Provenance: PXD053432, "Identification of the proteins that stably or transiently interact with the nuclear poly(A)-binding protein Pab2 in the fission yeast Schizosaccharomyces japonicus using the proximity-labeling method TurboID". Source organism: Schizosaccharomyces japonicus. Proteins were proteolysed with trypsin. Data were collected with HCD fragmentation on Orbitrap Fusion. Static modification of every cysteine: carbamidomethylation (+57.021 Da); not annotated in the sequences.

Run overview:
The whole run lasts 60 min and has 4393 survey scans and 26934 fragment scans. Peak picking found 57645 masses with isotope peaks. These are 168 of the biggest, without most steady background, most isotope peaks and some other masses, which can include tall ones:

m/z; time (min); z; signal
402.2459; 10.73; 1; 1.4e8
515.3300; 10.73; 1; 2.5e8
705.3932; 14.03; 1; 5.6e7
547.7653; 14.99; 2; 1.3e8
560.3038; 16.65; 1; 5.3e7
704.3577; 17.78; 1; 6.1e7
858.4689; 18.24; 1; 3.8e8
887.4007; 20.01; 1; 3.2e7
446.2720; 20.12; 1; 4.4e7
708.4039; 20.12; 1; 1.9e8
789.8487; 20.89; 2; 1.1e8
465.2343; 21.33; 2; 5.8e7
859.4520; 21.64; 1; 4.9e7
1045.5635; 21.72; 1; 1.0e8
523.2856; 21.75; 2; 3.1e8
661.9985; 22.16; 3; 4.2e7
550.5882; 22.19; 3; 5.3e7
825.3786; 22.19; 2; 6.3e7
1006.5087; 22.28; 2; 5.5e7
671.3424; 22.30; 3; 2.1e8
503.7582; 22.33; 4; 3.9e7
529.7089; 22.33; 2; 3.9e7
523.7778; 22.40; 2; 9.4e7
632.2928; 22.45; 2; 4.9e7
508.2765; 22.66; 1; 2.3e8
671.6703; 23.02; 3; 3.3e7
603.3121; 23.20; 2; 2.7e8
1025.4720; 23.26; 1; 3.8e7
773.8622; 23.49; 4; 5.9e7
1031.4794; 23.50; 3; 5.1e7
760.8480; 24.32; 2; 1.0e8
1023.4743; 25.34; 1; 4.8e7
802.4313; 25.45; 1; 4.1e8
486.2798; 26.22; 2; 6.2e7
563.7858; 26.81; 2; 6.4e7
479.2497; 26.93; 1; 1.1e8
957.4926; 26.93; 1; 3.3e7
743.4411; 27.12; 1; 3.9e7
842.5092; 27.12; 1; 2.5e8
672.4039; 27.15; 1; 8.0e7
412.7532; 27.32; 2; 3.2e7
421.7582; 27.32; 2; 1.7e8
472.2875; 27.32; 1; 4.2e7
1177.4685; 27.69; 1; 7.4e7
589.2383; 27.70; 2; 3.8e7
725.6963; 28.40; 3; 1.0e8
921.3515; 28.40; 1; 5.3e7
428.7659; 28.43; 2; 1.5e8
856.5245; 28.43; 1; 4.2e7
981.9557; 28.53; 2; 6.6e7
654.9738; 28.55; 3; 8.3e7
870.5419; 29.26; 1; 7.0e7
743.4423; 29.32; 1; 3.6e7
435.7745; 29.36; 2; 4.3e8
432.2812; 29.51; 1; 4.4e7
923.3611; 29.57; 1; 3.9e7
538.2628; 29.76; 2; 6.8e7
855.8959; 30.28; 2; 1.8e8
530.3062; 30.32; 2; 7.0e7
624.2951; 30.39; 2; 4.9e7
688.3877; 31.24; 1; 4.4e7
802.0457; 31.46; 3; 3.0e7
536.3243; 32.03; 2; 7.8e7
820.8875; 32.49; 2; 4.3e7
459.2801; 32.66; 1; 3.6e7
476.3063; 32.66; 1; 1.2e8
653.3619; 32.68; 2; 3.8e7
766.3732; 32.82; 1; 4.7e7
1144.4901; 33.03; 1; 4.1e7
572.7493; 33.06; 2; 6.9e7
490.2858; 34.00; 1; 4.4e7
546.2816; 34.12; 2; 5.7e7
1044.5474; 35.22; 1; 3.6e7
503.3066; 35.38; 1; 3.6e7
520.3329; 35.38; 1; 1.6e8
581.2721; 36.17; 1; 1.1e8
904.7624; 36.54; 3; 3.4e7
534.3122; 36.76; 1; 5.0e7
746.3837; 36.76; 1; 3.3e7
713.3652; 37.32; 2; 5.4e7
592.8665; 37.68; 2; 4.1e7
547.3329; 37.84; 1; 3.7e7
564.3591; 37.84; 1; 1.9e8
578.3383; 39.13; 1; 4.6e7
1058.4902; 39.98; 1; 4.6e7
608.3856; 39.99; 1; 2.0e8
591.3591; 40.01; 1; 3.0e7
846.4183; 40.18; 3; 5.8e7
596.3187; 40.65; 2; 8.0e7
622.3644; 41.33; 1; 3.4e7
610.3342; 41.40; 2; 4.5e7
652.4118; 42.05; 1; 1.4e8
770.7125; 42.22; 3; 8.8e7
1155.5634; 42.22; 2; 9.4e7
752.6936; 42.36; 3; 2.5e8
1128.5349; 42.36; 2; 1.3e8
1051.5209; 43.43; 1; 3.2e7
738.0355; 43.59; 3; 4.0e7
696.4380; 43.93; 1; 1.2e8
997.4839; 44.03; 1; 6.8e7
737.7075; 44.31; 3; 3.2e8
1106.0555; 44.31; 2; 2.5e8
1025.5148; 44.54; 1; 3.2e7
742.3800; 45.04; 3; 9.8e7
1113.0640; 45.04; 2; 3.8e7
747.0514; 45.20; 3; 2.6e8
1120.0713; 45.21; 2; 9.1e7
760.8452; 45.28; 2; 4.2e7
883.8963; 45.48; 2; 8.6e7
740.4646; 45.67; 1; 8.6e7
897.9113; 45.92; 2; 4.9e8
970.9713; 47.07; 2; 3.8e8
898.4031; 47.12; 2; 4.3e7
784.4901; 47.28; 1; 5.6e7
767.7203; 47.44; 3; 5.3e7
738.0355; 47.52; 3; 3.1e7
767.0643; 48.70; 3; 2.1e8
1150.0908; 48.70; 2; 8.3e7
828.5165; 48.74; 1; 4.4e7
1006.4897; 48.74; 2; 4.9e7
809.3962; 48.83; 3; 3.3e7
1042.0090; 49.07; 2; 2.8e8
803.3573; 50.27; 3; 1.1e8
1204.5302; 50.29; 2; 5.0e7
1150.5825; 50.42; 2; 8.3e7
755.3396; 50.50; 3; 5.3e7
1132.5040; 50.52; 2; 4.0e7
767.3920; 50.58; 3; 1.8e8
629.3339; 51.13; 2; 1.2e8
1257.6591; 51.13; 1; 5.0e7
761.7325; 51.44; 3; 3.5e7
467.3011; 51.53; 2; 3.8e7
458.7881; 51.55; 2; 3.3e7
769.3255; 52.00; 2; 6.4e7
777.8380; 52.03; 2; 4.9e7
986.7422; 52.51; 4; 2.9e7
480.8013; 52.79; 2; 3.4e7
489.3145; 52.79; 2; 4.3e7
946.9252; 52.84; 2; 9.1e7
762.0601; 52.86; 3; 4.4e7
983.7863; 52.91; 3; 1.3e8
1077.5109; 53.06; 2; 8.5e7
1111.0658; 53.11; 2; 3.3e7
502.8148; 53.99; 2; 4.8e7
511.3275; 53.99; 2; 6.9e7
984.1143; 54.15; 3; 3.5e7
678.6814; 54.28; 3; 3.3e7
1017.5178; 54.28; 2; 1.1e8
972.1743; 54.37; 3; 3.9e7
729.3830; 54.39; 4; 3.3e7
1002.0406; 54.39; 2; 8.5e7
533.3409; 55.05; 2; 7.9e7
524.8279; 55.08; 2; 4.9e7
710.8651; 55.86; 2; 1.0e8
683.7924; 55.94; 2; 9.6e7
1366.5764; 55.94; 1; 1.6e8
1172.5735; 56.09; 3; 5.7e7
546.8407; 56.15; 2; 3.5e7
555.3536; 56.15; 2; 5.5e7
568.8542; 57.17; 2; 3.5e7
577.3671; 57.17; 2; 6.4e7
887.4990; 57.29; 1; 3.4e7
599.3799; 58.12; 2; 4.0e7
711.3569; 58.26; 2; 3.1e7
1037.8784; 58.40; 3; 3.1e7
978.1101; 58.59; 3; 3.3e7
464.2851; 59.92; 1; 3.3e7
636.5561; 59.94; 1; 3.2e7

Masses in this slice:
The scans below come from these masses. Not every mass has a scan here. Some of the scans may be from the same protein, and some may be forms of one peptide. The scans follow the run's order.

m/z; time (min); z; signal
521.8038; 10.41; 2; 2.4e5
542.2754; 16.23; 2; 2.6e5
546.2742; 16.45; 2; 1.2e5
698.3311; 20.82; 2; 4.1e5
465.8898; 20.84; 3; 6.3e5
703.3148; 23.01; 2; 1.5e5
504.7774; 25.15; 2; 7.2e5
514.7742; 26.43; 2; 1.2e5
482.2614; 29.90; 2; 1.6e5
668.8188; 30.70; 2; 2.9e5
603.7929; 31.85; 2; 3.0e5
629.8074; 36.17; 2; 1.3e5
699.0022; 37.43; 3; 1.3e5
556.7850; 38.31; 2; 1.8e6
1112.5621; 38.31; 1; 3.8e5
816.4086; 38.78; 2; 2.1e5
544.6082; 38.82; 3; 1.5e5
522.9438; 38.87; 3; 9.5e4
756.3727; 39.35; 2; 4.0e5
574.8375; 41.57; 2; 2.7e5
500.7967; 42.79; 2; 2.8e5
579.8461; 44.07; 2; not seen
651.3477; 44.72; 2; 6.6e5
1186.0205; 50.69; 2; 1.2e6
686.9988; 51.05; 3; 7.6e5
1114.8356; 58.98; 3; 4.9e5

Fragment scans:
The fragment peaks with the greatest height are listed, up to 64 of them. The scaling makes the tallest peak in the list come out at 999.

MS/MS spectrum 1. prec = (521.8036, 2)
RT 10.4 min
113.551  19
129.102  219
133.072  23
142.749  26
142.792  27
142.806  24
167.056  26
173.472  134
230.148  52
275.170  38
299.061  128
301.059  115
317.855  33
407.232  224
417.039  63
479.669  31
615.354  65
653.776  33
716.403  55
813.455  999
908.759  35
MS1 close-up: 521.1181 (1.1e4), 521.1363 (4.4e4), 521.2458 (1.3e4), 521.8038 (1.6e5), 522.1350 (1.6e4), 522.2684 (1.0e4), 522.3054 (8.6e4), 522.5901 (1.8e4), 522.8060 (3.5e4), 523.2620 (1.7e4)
Likeliest peptide: TKPTQQAIR
Chance of being right: 90%
Next best: none in contention
Source protein: CTP synthase (cts1, B6K8E6)
Peaks accounted for: 813.46: y(7); 407.23: y(7)^2; 615.35: y(5); 716.40: y(6); 230.15: b(2)

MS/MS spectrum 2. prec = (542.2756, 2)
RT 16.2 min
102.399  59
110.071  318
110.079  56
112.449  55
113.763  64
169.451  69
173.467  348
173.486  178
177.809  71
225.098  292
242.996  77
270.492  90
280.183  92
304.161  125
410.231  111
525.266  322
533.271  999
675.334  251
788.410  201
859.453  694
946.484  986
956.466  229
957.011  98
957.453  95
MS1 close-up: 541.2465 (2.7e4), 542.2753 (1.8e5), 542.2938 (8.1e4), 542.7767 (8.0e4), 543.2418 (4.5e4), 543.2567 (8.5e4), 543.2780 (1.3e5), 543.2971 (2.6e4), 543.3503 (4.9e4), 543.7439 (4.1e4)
Likeliest peptide: HSAIIEEER
Chance of being right: 99%
Next best: none in contention
Source protein: Eukaryotic translation initiation factor 3 subunit A (tif301, B6K0R9)
Peaks accounted for: 533.27: prec-H2O^2; 946.48: y(8); 859.45: y(7); 110.07: imm(H); 225.10: b(2); 675.33: y(5); 788.41: y(6); 304.16: y(2)

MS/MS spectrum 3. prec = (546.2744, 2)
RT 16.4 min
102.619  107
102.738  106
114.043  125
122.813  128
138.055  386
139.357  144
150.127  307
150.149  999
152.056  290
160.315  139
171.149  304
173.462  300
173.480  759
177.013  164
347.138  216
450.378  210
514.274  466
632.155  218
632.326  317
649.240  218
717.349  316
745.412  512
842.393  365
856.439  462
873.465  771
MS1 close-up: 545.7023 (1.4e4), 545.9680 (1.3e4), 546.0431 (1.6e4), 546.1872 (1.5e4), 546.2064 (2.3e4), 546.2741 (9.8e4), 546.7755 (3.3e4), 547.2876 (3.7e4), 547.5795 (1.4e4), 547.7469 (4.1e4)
Likeliest peptide: AM[Oxidation]QIEQVEK
Chance of being right: 65%
Next best: none in contention
Source protein: Eukaryotic translation initiation factor 3 subunit A (tif301, B6K0R9), if the peptide is right
Peaks accounted for: 873.47: y(7); 745.41: y(6); 514.27: prec-CH4SO^2; 856.44: y(7)-NH3; 632.33: y(5); 347.14: b(3)

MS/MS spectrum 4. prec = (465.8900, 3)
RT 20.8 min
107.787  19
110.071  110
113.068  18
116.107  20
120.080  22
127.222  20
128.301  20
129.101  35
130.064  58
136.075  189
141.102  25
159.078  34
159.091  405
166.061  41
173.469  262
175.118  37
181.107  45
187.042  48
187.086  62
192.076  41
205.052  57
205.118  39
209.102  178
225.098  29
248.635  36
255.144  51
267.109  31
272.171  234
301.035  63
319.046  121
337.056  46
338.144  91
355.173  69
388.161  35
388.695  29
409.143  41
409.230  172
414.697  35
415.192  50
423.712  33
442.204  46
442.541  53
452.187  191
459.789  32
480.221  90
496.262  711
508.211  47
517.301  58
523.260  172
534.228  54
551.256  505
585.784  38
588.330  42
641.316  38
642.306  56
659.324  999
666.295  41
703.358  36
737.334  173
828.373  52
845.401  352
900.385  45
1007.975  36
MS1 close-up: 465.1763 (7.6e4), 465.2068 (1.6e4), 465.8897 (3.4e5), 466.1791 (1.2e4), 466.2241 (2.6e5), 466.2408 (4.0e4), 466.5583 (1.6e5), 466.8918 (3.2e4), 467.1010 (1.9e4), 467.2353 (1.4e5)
Likeliest peptide: AHENVWYSHPR
Chance of being right: 99%
Next best: none in contention
Source protein: 40S ribosomal protein S29 (rps29, B6K3R3)
Peaks accounted for: 659.32: y(5); 496.26: y(4); 551.26: b(5); 159.09: imm(W); 845.40: y(6); 272.17: y(2); 452.19: b(4); 136.08: imm(Y); 209.10: b(2); 737.33: b(6); 409.23: y(3); 523.26: a(5); 110.07: imm(H); 338.14: b(3); 480.22: HENV internal; 534.23: b(5)-NH3; 828.37: y(6)-NH3; 255.14: y(2)-NH3; 181.11: a(2); 205.12: y(3)^2; 641.32: y(5)-H2O; 175.12: y(1); 248.64: y(4)^2; 388.16: YSH internal; 267.11: HE internal; 225.10: SH internal

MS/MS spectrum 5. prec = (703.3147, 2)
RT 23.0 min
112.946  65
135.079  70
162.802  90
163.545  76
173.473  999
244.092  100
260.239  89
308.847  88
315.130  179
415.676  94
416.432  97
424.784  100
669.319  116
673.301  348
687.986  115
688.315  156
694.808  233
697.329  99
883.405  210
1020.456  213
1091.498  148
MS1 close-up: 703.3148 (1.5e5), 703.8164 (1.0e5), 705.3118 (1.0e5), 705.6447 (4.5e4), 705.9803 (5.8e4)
Likeliest peptide: NEAAHDVEEYTK
Chance of being right: 90%
Next best: none in contention
Source protein: V-type proton ATPase subunit G (vma10, B6JXY7)
Peaks accounted for: 694.81: prec-NH3^2; 1020.46: y(8); 883.41: y(7); 315.13: b(3); 1091.50: y(9); 244.09: b(2)

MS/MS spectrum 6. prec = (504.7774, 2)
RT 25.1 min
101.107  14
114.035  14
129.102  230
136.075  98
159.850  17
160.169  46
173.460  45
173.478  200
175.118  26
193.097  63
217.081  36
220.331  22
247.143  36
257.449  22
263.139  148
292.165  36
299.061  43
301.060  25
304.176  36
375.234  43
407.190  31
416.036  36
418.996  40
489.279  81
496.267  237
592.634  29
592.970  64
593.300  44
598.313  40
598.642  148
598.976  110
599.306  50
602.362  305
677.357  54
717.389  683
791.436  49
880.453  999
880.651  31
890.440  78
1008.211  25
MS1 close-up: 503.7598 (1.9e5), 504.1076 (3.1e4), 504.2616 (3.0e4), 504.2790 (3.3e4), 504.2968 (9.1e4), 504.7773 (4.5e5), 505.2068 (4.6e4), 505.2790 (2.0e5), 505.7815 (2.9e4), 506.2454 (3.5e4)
Likeliest peptide: KYDLNISR
Chance of being right: 99%
Next best: none in contention
Source protein: 40S ribosomal protein S29 (rps29, B6K3R3)
Peaks accounted for: 880.45: y(7); 717.39: y(6); 602.36: y(5); 496.27: prec-NH3^2; 136.08: imm(Y); 489.28: y(4); 375.23: y(3); 292.17: b(2); 407.19: b(3); 175.12: y(1); 101.11: a(1)

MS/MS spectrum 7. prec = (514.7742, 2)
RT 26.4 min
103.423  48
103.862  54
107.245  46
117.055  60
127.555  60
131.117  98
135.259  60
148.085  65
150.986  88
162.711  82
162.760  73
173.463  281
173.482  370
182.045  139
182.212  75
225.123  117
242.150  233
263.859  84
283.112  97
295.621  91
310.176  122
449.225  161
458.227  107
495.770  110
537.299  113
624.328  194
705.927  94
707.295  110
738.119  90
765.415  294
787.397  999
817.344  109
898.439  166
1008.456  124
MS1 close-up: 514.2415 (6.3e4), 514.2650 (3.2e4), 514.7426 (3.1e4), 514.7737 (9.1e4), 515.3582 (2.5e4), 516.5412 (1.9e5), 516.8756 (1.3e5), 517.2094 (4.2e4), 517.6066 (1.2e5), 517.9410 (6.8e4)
Likeliest peptide: LQYSAGVYK
Chance of being right: 99%
Next best: none in contention
Source protein: Orotidine 5'-phosphate decarboxylase (ura4, B6K3I0)
Peaks accounted for: 787.40: y(7); 242.15: b(2); 624.33: y(6); 898.44: y(8)-NH3; 449.23: y(8)-H2O^2; 310.18: y(2); 225.12: b(2)-NH3; 537.30: y(5); 458.23: y(8)^2

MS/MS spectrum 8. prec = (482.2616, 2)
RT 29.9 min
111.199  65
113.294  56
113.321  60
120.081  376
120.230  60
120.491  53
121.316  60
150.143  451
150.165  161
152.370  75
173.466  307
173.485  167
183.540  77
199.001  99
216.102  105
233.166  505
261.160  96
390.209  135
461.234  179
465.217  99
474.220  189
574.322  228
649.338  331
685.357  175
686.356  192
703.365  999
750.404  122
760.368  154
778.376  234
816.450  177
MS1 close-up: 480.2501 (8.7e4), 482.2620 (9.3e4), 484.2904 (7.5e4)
Likeliest peptide: FIELANEK
Chance of being right: 99%
Next best: none in contention
Source protein: Eukaryotic translation initiation factor 3 subunit A (tif301, B6K0R9)
Peaks accounted for: 703.37: y(6); 233.17: a(2); 120.08: imm(F); 574.32: b(5); 461.23: y(4); 816.45: y(7); 685.36: y(6)-H2O; 390.21: b(3); 261.16: b(2)

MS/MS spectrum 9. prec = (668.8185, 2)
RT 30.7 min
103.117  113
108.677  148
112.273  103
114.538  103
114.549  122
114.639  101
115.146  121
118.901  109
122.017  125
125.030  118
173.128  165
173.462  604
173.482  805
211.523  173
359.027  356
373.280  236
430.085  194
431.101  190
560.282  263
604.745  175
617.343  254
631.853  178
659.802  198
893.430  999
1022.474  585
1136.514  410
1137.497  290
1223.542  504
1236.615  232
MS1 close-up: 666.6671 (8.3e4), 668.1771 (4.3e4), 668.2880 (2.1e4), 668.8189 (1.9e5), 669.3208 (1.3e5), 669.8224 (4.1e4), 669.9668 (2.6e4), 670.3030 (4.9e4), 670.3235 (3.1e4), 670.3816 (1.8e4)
Likeliest peptide: LSNEEM[Oxidation]DELLK
Chance of being right: 99%
Next best: none in contention
Source protein: Myosin II light chain (cdc4, B6JV27)
Peaks accounted for: 893.43: y(7); 1022.47: y(8); 1223.54: y(10); 1136.51: y(9); 617.34: y(5); 373.28: y(3); 659.80: prec-H2O^2; 173.13: a(2)

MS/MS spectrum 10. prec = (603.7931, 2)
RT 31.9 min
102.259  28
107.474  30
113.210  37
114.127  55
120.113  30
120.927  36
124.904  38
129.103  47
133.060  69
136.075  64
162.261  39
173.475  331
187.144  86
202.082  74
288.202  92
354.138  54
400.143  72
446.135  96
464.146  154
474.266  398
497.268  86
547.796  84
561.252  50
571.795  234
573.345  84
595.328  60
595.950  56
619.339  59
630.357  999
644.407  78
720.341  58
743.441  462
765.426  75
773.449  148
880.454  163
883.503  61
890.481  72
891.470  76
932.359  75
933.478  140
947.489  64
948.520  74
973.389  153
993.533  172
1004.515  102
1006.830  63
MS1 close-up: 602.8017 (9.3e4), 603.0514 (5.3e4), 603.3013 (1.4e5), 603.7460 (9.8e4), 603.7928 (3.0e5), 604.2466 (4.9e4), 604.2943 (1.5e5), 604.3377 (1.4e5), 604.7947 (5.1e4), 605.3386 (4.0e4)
Likeliest peptide: DGSGM[Oxidation]IGVGELR
Chance of being right: 99%
Next best: none in contention
Source protein: Myosin II light chain (cdc4, B6JV27)
Peaks accounted for: 630.36: y(6); 743.44: y(7); 474.27: y(4); 571.80: prec-CH4SO^2; 464.15: b(5); 446.14: b(5)-H2O; 288.20: y(2); 573.35: y(5); 202.08: GSG internal; 890.48: y(8); 947.49: y(9); 883.50: y(9)-CH4SO

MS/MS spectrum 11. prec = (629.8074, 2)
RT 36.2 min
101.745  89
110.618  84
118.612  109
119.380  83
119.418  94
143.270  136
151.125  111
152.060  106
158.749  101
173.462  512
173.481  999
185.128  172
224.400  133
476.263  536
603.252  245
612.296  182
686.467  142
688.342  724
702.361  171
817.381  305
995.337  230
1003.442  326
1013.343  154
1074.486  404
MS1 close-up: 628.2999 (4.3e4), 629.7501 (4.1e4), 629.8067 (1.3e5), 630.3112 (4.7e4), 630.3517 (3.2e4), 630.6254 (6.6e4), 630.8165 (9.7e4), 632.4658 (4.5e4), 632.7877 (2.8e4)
Likeliest peptide: ALAGEEPDPFGR
Chance of being right: 90%
Next best: none in contention
Source protein: fumarate reductase (NADH) (osm1, B6JXR0)
Peaks accounted for: 688.34: y(6); 476.26: y(4); 1074.49: y(10); 1003.44: y(9); 817.38: y(7); 185.13: b(2)

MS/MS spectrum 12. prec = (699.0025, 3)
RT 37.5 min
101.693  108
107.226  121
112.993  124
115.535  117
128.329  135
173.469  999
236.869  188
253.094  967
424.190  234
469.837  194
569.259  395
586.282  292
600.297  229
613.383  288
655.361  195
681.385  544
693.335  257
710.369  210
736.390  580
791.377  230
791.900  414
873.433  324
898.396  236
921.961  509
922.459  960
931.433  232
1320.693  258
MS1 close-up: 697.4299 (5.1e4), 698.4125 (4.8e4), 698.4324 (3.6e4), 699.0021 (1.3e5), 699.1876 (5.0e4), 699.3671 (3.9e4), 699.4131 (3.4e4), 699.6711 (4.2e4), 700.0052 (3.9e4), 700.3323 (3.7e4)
Likeliest peptide: DHPYYVGVQYHPEYLSK
Chance of being right: 90%
Next best: none in contention
Source protein: CTP synthase (cts1, B6K8E6)
Peaks accounted for: 253.09: b(2); 922.46: y(15)^2 isotope; 736.39: y(6); 921.96: y(15)^2; 791.90: y(13)^2; 693.34: prec-NH3^3; 424.19: PYY internal; 931.43: b(8); 710.37: y(12)^2

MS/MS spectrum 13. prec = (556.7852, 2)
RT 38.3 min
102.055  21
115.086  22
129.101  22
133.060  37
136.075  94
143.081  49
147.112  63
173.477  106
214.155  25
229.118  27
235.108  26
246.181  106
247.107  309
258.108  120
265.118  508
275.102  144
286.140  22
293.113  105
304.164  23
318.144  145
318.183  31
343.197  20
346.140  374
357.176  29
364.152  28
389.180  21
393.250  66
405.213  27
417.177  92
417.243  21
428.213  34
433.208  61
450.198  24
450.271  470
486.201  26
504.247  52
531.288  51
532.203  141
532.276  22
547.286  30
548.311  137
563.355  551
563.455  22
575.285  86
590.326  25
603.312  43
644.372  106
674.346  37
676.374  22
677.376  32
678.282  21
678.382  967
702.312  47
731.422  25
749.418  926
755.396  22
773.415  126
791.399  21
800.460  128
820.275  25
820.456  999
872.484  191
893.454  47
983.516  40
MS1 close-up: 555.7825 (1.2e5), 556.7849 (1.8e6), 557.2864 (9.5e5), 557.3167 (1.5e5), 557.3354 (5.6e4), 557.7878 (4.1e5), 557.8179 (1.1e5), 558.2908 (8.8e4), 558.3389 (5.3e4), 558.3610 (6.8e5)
Likeliest peptide: EYAADIGFVK
Chance of being right: 99%
Next best: none in contention
Source protein: 40S ribosomal protein S29 (rps29, B6K3R3)
Peaks accounted for: 820.46: y(8); 678.38: y(6); 749.42: y(7); 563.36: y(5); 265.12: a(2); 450.27: y(4); 346.14: b(3)-H2O; 275.10: b(2)-H2O; 532.20: b(5)-H2O; 258.11: AAD internal; 246.18: y(2); 293.11: b(2); 136.08: imm(Y); 417.18: b(4)-H2O; 393.25: y(3); 147.11: y(1); 433.21: DIGF internal; 143.08: AA internal; 702.31: b(7)-H2O; 983.52: y(9); 318.18: IGF internal; 357.18: ADIG internal; 364.15: b(3); 229.12: DI internal; 235.11: YA internal; 304.16: GFV internal; 129.10: y(1)-H2O; 286.14: DIG internal; 115.09: AA-CO internal; 102.06: a(1)

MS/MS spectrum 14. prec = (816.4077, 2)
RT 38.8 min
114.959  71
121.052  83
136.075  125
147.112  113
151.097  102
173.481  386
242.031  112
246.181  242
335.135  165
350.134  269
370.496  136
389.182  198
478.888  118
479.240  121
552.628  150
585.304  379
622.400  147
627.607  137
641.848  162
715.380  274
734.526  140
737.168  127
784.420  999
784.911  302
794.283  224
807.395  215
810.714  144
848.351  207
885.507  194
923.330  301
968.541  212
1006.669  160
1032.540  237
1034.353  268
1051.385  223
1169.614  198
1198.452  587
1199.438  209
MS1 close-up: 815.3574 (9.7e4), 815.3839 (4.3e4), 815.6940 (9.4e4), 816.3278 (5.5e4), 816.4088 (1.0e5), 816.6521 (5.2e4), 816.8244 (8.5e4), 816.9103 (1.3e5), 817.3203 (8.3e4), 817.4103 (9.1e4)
Likeliest peptide: SDFIHM[Oxidation]TPGVGLDVK
Chance of being right: 99%
Next best: none in contention
Source protein: Orotidine 5'-phosphate decarboxylase (ura4, B6K3I0)
Peaks accounted for: 585.30: y(11)^2; 715.38: y(13)^2; 350.13: b(3); 246.18: y(2); 1032.54: y(10); 807.40: prec-H2O^2; 968.54: y(10)-CH4SO; 848.35: b(7); 1169.61: y(11); 885.51: y(9); 641.85: y(12)^2; 147.11: y(1)

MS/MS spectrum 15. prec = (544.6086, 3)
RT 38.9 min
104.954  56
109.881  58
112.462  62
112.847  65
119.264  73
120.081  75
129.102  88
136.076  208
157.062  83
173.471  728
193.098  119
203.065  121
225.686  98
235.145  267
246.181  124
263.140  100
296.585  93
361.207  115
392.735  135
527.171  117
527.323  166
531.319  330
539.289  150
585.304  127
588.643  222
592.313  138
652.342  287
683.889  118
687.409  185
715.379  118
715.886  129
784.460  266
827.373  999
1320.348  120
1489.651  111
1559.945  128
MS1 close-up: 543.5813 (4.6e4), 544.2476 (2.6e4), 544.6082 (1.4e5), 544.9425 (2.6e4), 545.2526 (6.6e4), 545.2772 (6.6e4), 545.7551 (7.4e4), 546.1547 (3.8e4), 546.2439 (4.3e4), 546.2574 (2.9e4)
The same neutral mass as scan 14, at another charge and at about the same time. The peaks in common include scan 14's y(2), y(11)^2 and y(13)^2.
Likeliest peptide: SDFIHM[Oxidation]TPGVGLDVK
Chance of being right: 99%
Next best: none in contention
Source protein: Orotidine 5'-phosphate decarboxylase (ura4, B6K3I0)
Peaks accounted for: 531.32: y(5); 784.46: y(8); 687.41: y(7); 392.74: y(8)^2; 715.89: y(13)^2 isotope; 585.30: y(11)^2; 246.18: y(2); 203.07: b(2); 715.38: y(13)^2; 361.21: y(3); 129.10: y(1)-H2O; 120.08: imm(F)

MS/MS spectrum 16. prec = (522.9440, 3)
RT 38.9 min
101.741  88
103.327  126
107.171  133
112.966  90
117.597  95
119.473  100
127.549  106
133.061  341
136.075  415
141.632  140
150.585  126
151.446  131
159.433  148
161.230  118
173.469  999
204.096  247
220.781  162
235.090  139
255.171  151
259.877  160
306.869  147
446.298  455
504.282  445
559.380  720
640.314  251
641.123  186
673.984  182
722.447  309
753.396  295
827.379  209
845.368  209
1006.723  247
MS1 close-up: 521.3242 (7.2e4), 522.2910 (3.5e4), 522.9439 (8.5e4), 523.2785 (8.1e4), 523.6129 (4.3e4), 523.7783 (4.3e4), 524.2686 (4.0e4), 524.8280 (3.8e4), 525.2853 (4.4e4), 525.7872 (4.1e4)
Likeliest peptide: YTHLQDSYISVIK
Chance of being right: 70%
Next best: none in contention
Source protein: CTP synthase (cts1, B6K8E6), if the peptide is right
Peaks accounted for: 559.38: y(5); 446.30: y(4); 136.08: imm(Y); 722.45: y(6); 827.38: b(7)-H2O; 845.37: b(7)

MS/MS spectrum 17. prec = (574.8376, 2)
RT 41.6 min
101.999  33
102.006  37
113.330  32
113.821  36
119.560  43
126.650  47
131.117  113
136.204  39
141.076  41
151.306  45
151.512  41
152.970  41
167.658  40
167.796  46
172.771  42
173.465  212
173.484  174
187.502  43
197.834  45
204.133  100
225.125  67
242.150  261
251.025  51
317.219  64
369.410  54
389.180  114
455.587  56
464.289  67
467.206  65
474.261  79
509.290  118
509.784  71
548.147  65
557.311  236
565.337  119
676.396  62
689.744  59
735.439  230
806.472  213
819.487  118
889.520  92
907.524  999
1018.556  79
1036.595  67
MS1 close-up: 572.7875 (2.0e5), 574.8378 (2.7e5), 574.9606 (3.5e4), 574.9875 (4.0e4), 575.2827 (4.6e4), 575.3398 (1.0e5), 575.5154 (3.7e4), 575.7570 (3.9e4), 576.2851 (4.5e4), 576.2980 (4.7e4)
Likeliest peptide: IQTAGLTFIGK
Chance of being right: 99%
Next best: none in contention
Source protein: CTP synthase (cts1, B6K8E6)
Peaks accounted for: 907.52: y(9); 242.15: b(2); 735.44: y(7); 806.47: y(8); 565.34: y(5); 509.29: y(10)-H2O^2; 204.13: y(2); 889.52: y(9)-H2O; 1018.56: y(10)-NH3; 509.78: y(10)-NH3^2; 225.13: b(2)-NH3; 464.29: y(4); 317.22: y(3)

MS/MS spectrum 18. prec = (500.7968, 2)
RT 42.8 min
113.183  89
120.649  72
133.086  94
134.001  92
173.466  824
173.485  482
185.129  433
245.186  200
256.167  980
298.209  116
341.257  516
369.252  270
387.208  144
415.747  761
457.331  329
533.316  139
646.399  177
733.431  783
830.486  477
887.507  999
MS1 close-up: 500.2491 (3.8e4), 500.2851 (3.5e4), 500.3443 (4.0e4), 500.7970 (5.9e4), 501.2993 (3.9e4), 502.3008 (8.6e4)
Likeliest peptide: IGPSICLLK
Chance of being right: 98%
Next best: none in contention
Source protein: Orotidine 5'-phosphate decarboxylase (ura4, B6K3I0)
Peaks accounted for: 887.51: y(8); 733.43: y(6); 415.75: y(7)^2; 830.49: y(7); 646.40: y(5); 387.21: ICL internal; 533.32: y(4)

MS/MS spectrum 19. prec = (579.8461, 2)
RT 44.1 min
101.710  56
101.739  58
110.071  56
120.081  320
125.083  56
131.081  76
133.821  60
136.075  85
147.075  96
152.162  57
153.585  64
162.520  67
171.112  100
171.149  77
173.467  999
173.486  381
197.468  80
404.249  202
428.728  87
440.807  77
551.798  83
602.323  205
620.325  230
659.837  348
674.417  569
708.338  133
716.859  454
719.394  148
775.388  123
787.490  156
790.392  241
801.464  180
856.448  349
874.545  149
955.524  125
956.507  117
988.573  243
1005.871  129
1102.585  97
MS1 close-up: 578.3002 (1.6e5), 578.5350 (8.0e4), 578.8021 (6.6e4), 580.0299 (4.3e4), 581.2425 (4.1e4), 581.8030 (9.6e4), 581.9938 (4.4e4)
Likeliest peptide: VANSLSSVLLR
Chance of being right: 90%
Next best: none in contention
Source protein: Eukaryotic translation initiation factor 3 subunit A (tif301, B6K0R9)
Peaks accounted for: 674.42: y(6); 988.57: y(9); 787.49: y(7); 171.11: b(2)

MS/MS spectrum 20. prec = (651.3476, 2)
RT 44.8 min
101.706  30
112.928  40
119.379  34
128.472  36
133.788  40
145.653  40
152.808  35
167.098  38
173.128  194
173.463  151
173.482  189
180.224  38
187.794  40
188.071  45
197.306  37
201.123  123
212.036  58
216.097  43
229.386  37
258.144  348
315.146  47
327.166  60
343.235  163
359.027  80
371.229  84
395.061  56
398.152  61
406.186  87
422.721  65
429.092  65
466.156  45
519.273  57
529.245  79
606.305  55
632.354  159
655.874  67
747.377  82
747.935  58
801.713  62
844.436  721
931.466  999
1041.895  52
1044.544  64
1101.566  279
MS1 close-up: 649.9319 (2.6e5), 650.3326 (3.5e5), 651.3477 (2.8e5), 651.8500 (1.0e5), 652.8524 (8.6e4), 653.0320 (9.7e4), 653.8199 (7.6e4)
Likeliest peptide: SLGISPDLIACR
Chance of being right: 99%
Next best: none in contention
Source protein: CTP synthase (cts1, B6K8E6)
Peaks accounted for: 931.47: y(8); 844.44: y(7); 258.14: b(3); 1101.57: y(10); 173.13: a(2); 343.24: a(4); 632.35: y(5); 201.12: b(2); 406.19: y(3); 371.23: b(4); 747.38: y(6); 422.72: y(7)^2; 1044.54: y(9); 519.27: y(4)

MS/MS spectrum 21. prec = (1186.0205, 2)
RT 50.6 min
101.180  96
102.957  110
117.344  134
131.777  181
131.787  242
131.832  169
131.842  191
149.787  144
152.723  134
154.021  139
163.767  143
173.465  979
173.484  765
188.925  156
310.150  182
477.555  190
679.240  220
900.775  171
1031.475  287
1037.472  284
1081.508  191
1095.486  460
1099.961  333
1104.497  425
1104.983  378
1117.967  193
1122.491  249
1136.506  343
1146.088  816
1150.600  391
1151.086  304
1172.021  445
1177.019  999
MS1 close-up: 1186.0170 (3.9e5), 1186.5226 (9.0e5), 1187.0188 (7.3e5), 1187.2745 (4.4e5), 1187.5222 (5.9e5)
Likeliest peptide: no reliable match

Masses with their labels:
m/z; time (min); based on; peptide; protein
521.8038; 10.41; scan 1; TKPTQQAIR; cts1
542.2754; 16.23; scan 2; HSAIIEEER; tif301
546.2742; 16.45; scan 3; AM[Oxidation]QIEQVEK (uncertain); tif301, if the peptide is right
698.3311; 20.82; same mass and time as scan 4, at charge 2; AHENVWYSHPR; rps29
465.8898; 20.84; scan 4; AHENVWYSHPR; rps29
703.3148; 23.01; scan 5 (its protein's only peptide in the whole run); NEAAHDVEEYTK; vma10 (rests on one peptide)
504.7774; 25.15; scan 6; KYDLNISR; rps29
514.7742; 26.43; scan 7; LQYSAGVYK; ura4
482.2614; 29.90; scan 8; FIELANEK; tif301
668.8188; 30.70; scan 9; LSNEEM[Oxidation]DELLK; cdc4
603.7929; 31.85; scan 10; DGSGM[Oxidation]IGVGELR; cdc4
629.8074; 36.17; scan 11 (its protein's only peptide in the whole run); ALAGEEPDPFGR; osm1 (rests on one peptide)
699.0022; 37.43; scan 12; DHPYYVGVQYHPEYLSK; cts1
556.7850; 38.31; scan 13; EYAADIGFVK; rps29
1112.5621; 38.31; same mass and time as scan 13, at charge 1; EYAADIGFVK; rps29
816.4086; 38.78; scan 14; SDFIHM[Oxidation]TPGVGLDVK; ura4
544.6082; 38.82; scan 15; SDFIHM[Oxidation]TPGVGLDVK; ura4
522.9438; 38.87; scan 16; YTHLQDSYISVIK (uncertain); cts1, if the peptide is right
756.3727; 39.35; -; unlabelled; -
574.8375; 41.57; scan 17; IQTAGLTFIGK; cts1
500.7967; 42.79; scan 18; IGPSICLLK; ura4
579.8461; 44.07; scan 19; VANSLSSVLLR; tif301
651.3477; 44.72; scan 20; SLGISPDLIACR; cts1
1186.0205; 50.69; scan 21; unlabelled; -
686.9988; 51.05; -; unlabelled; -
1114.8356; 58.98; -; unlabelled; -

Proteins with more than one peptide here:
- Scans 1, 12, 17 and 20: 4 peptides of CTP synthase (cts1, B6K8E6). These scans cover residues 192-200, 204-215, 443-453 and 467-483 of its 540 residues. Scan 16 may belong here too.
- Scans 2, 8 and 19: 3 peptides of Eukaryotic translation initiation factor 3 subunit A (tif301, B6K0R9). These scans cover residues 94-101, 518-528 and 765-773 of its 937 residues. Scan 3 may belong here too.
- Scans 4, 6 and 13: 3 peptides of 40S ribosomal protein S29 (rps29, B6K3R3). These scans cover residues 2-12, 33-40 and 45-54 of its 56 residues.
- Scans 7, 14, 15 and 18: 3 peptides of Orotidine 5'-phosphate decarboxylase (ura4, B6K3I0). These scans cover residues 54-62, 105-113 and 192-206 of its 264 residues.
- Scans 9 and 10: 2 peptides of Myosin II light chain (cdc4, B6JV27). These scans cover residues 89-100 and 110-120 of its 141 residues.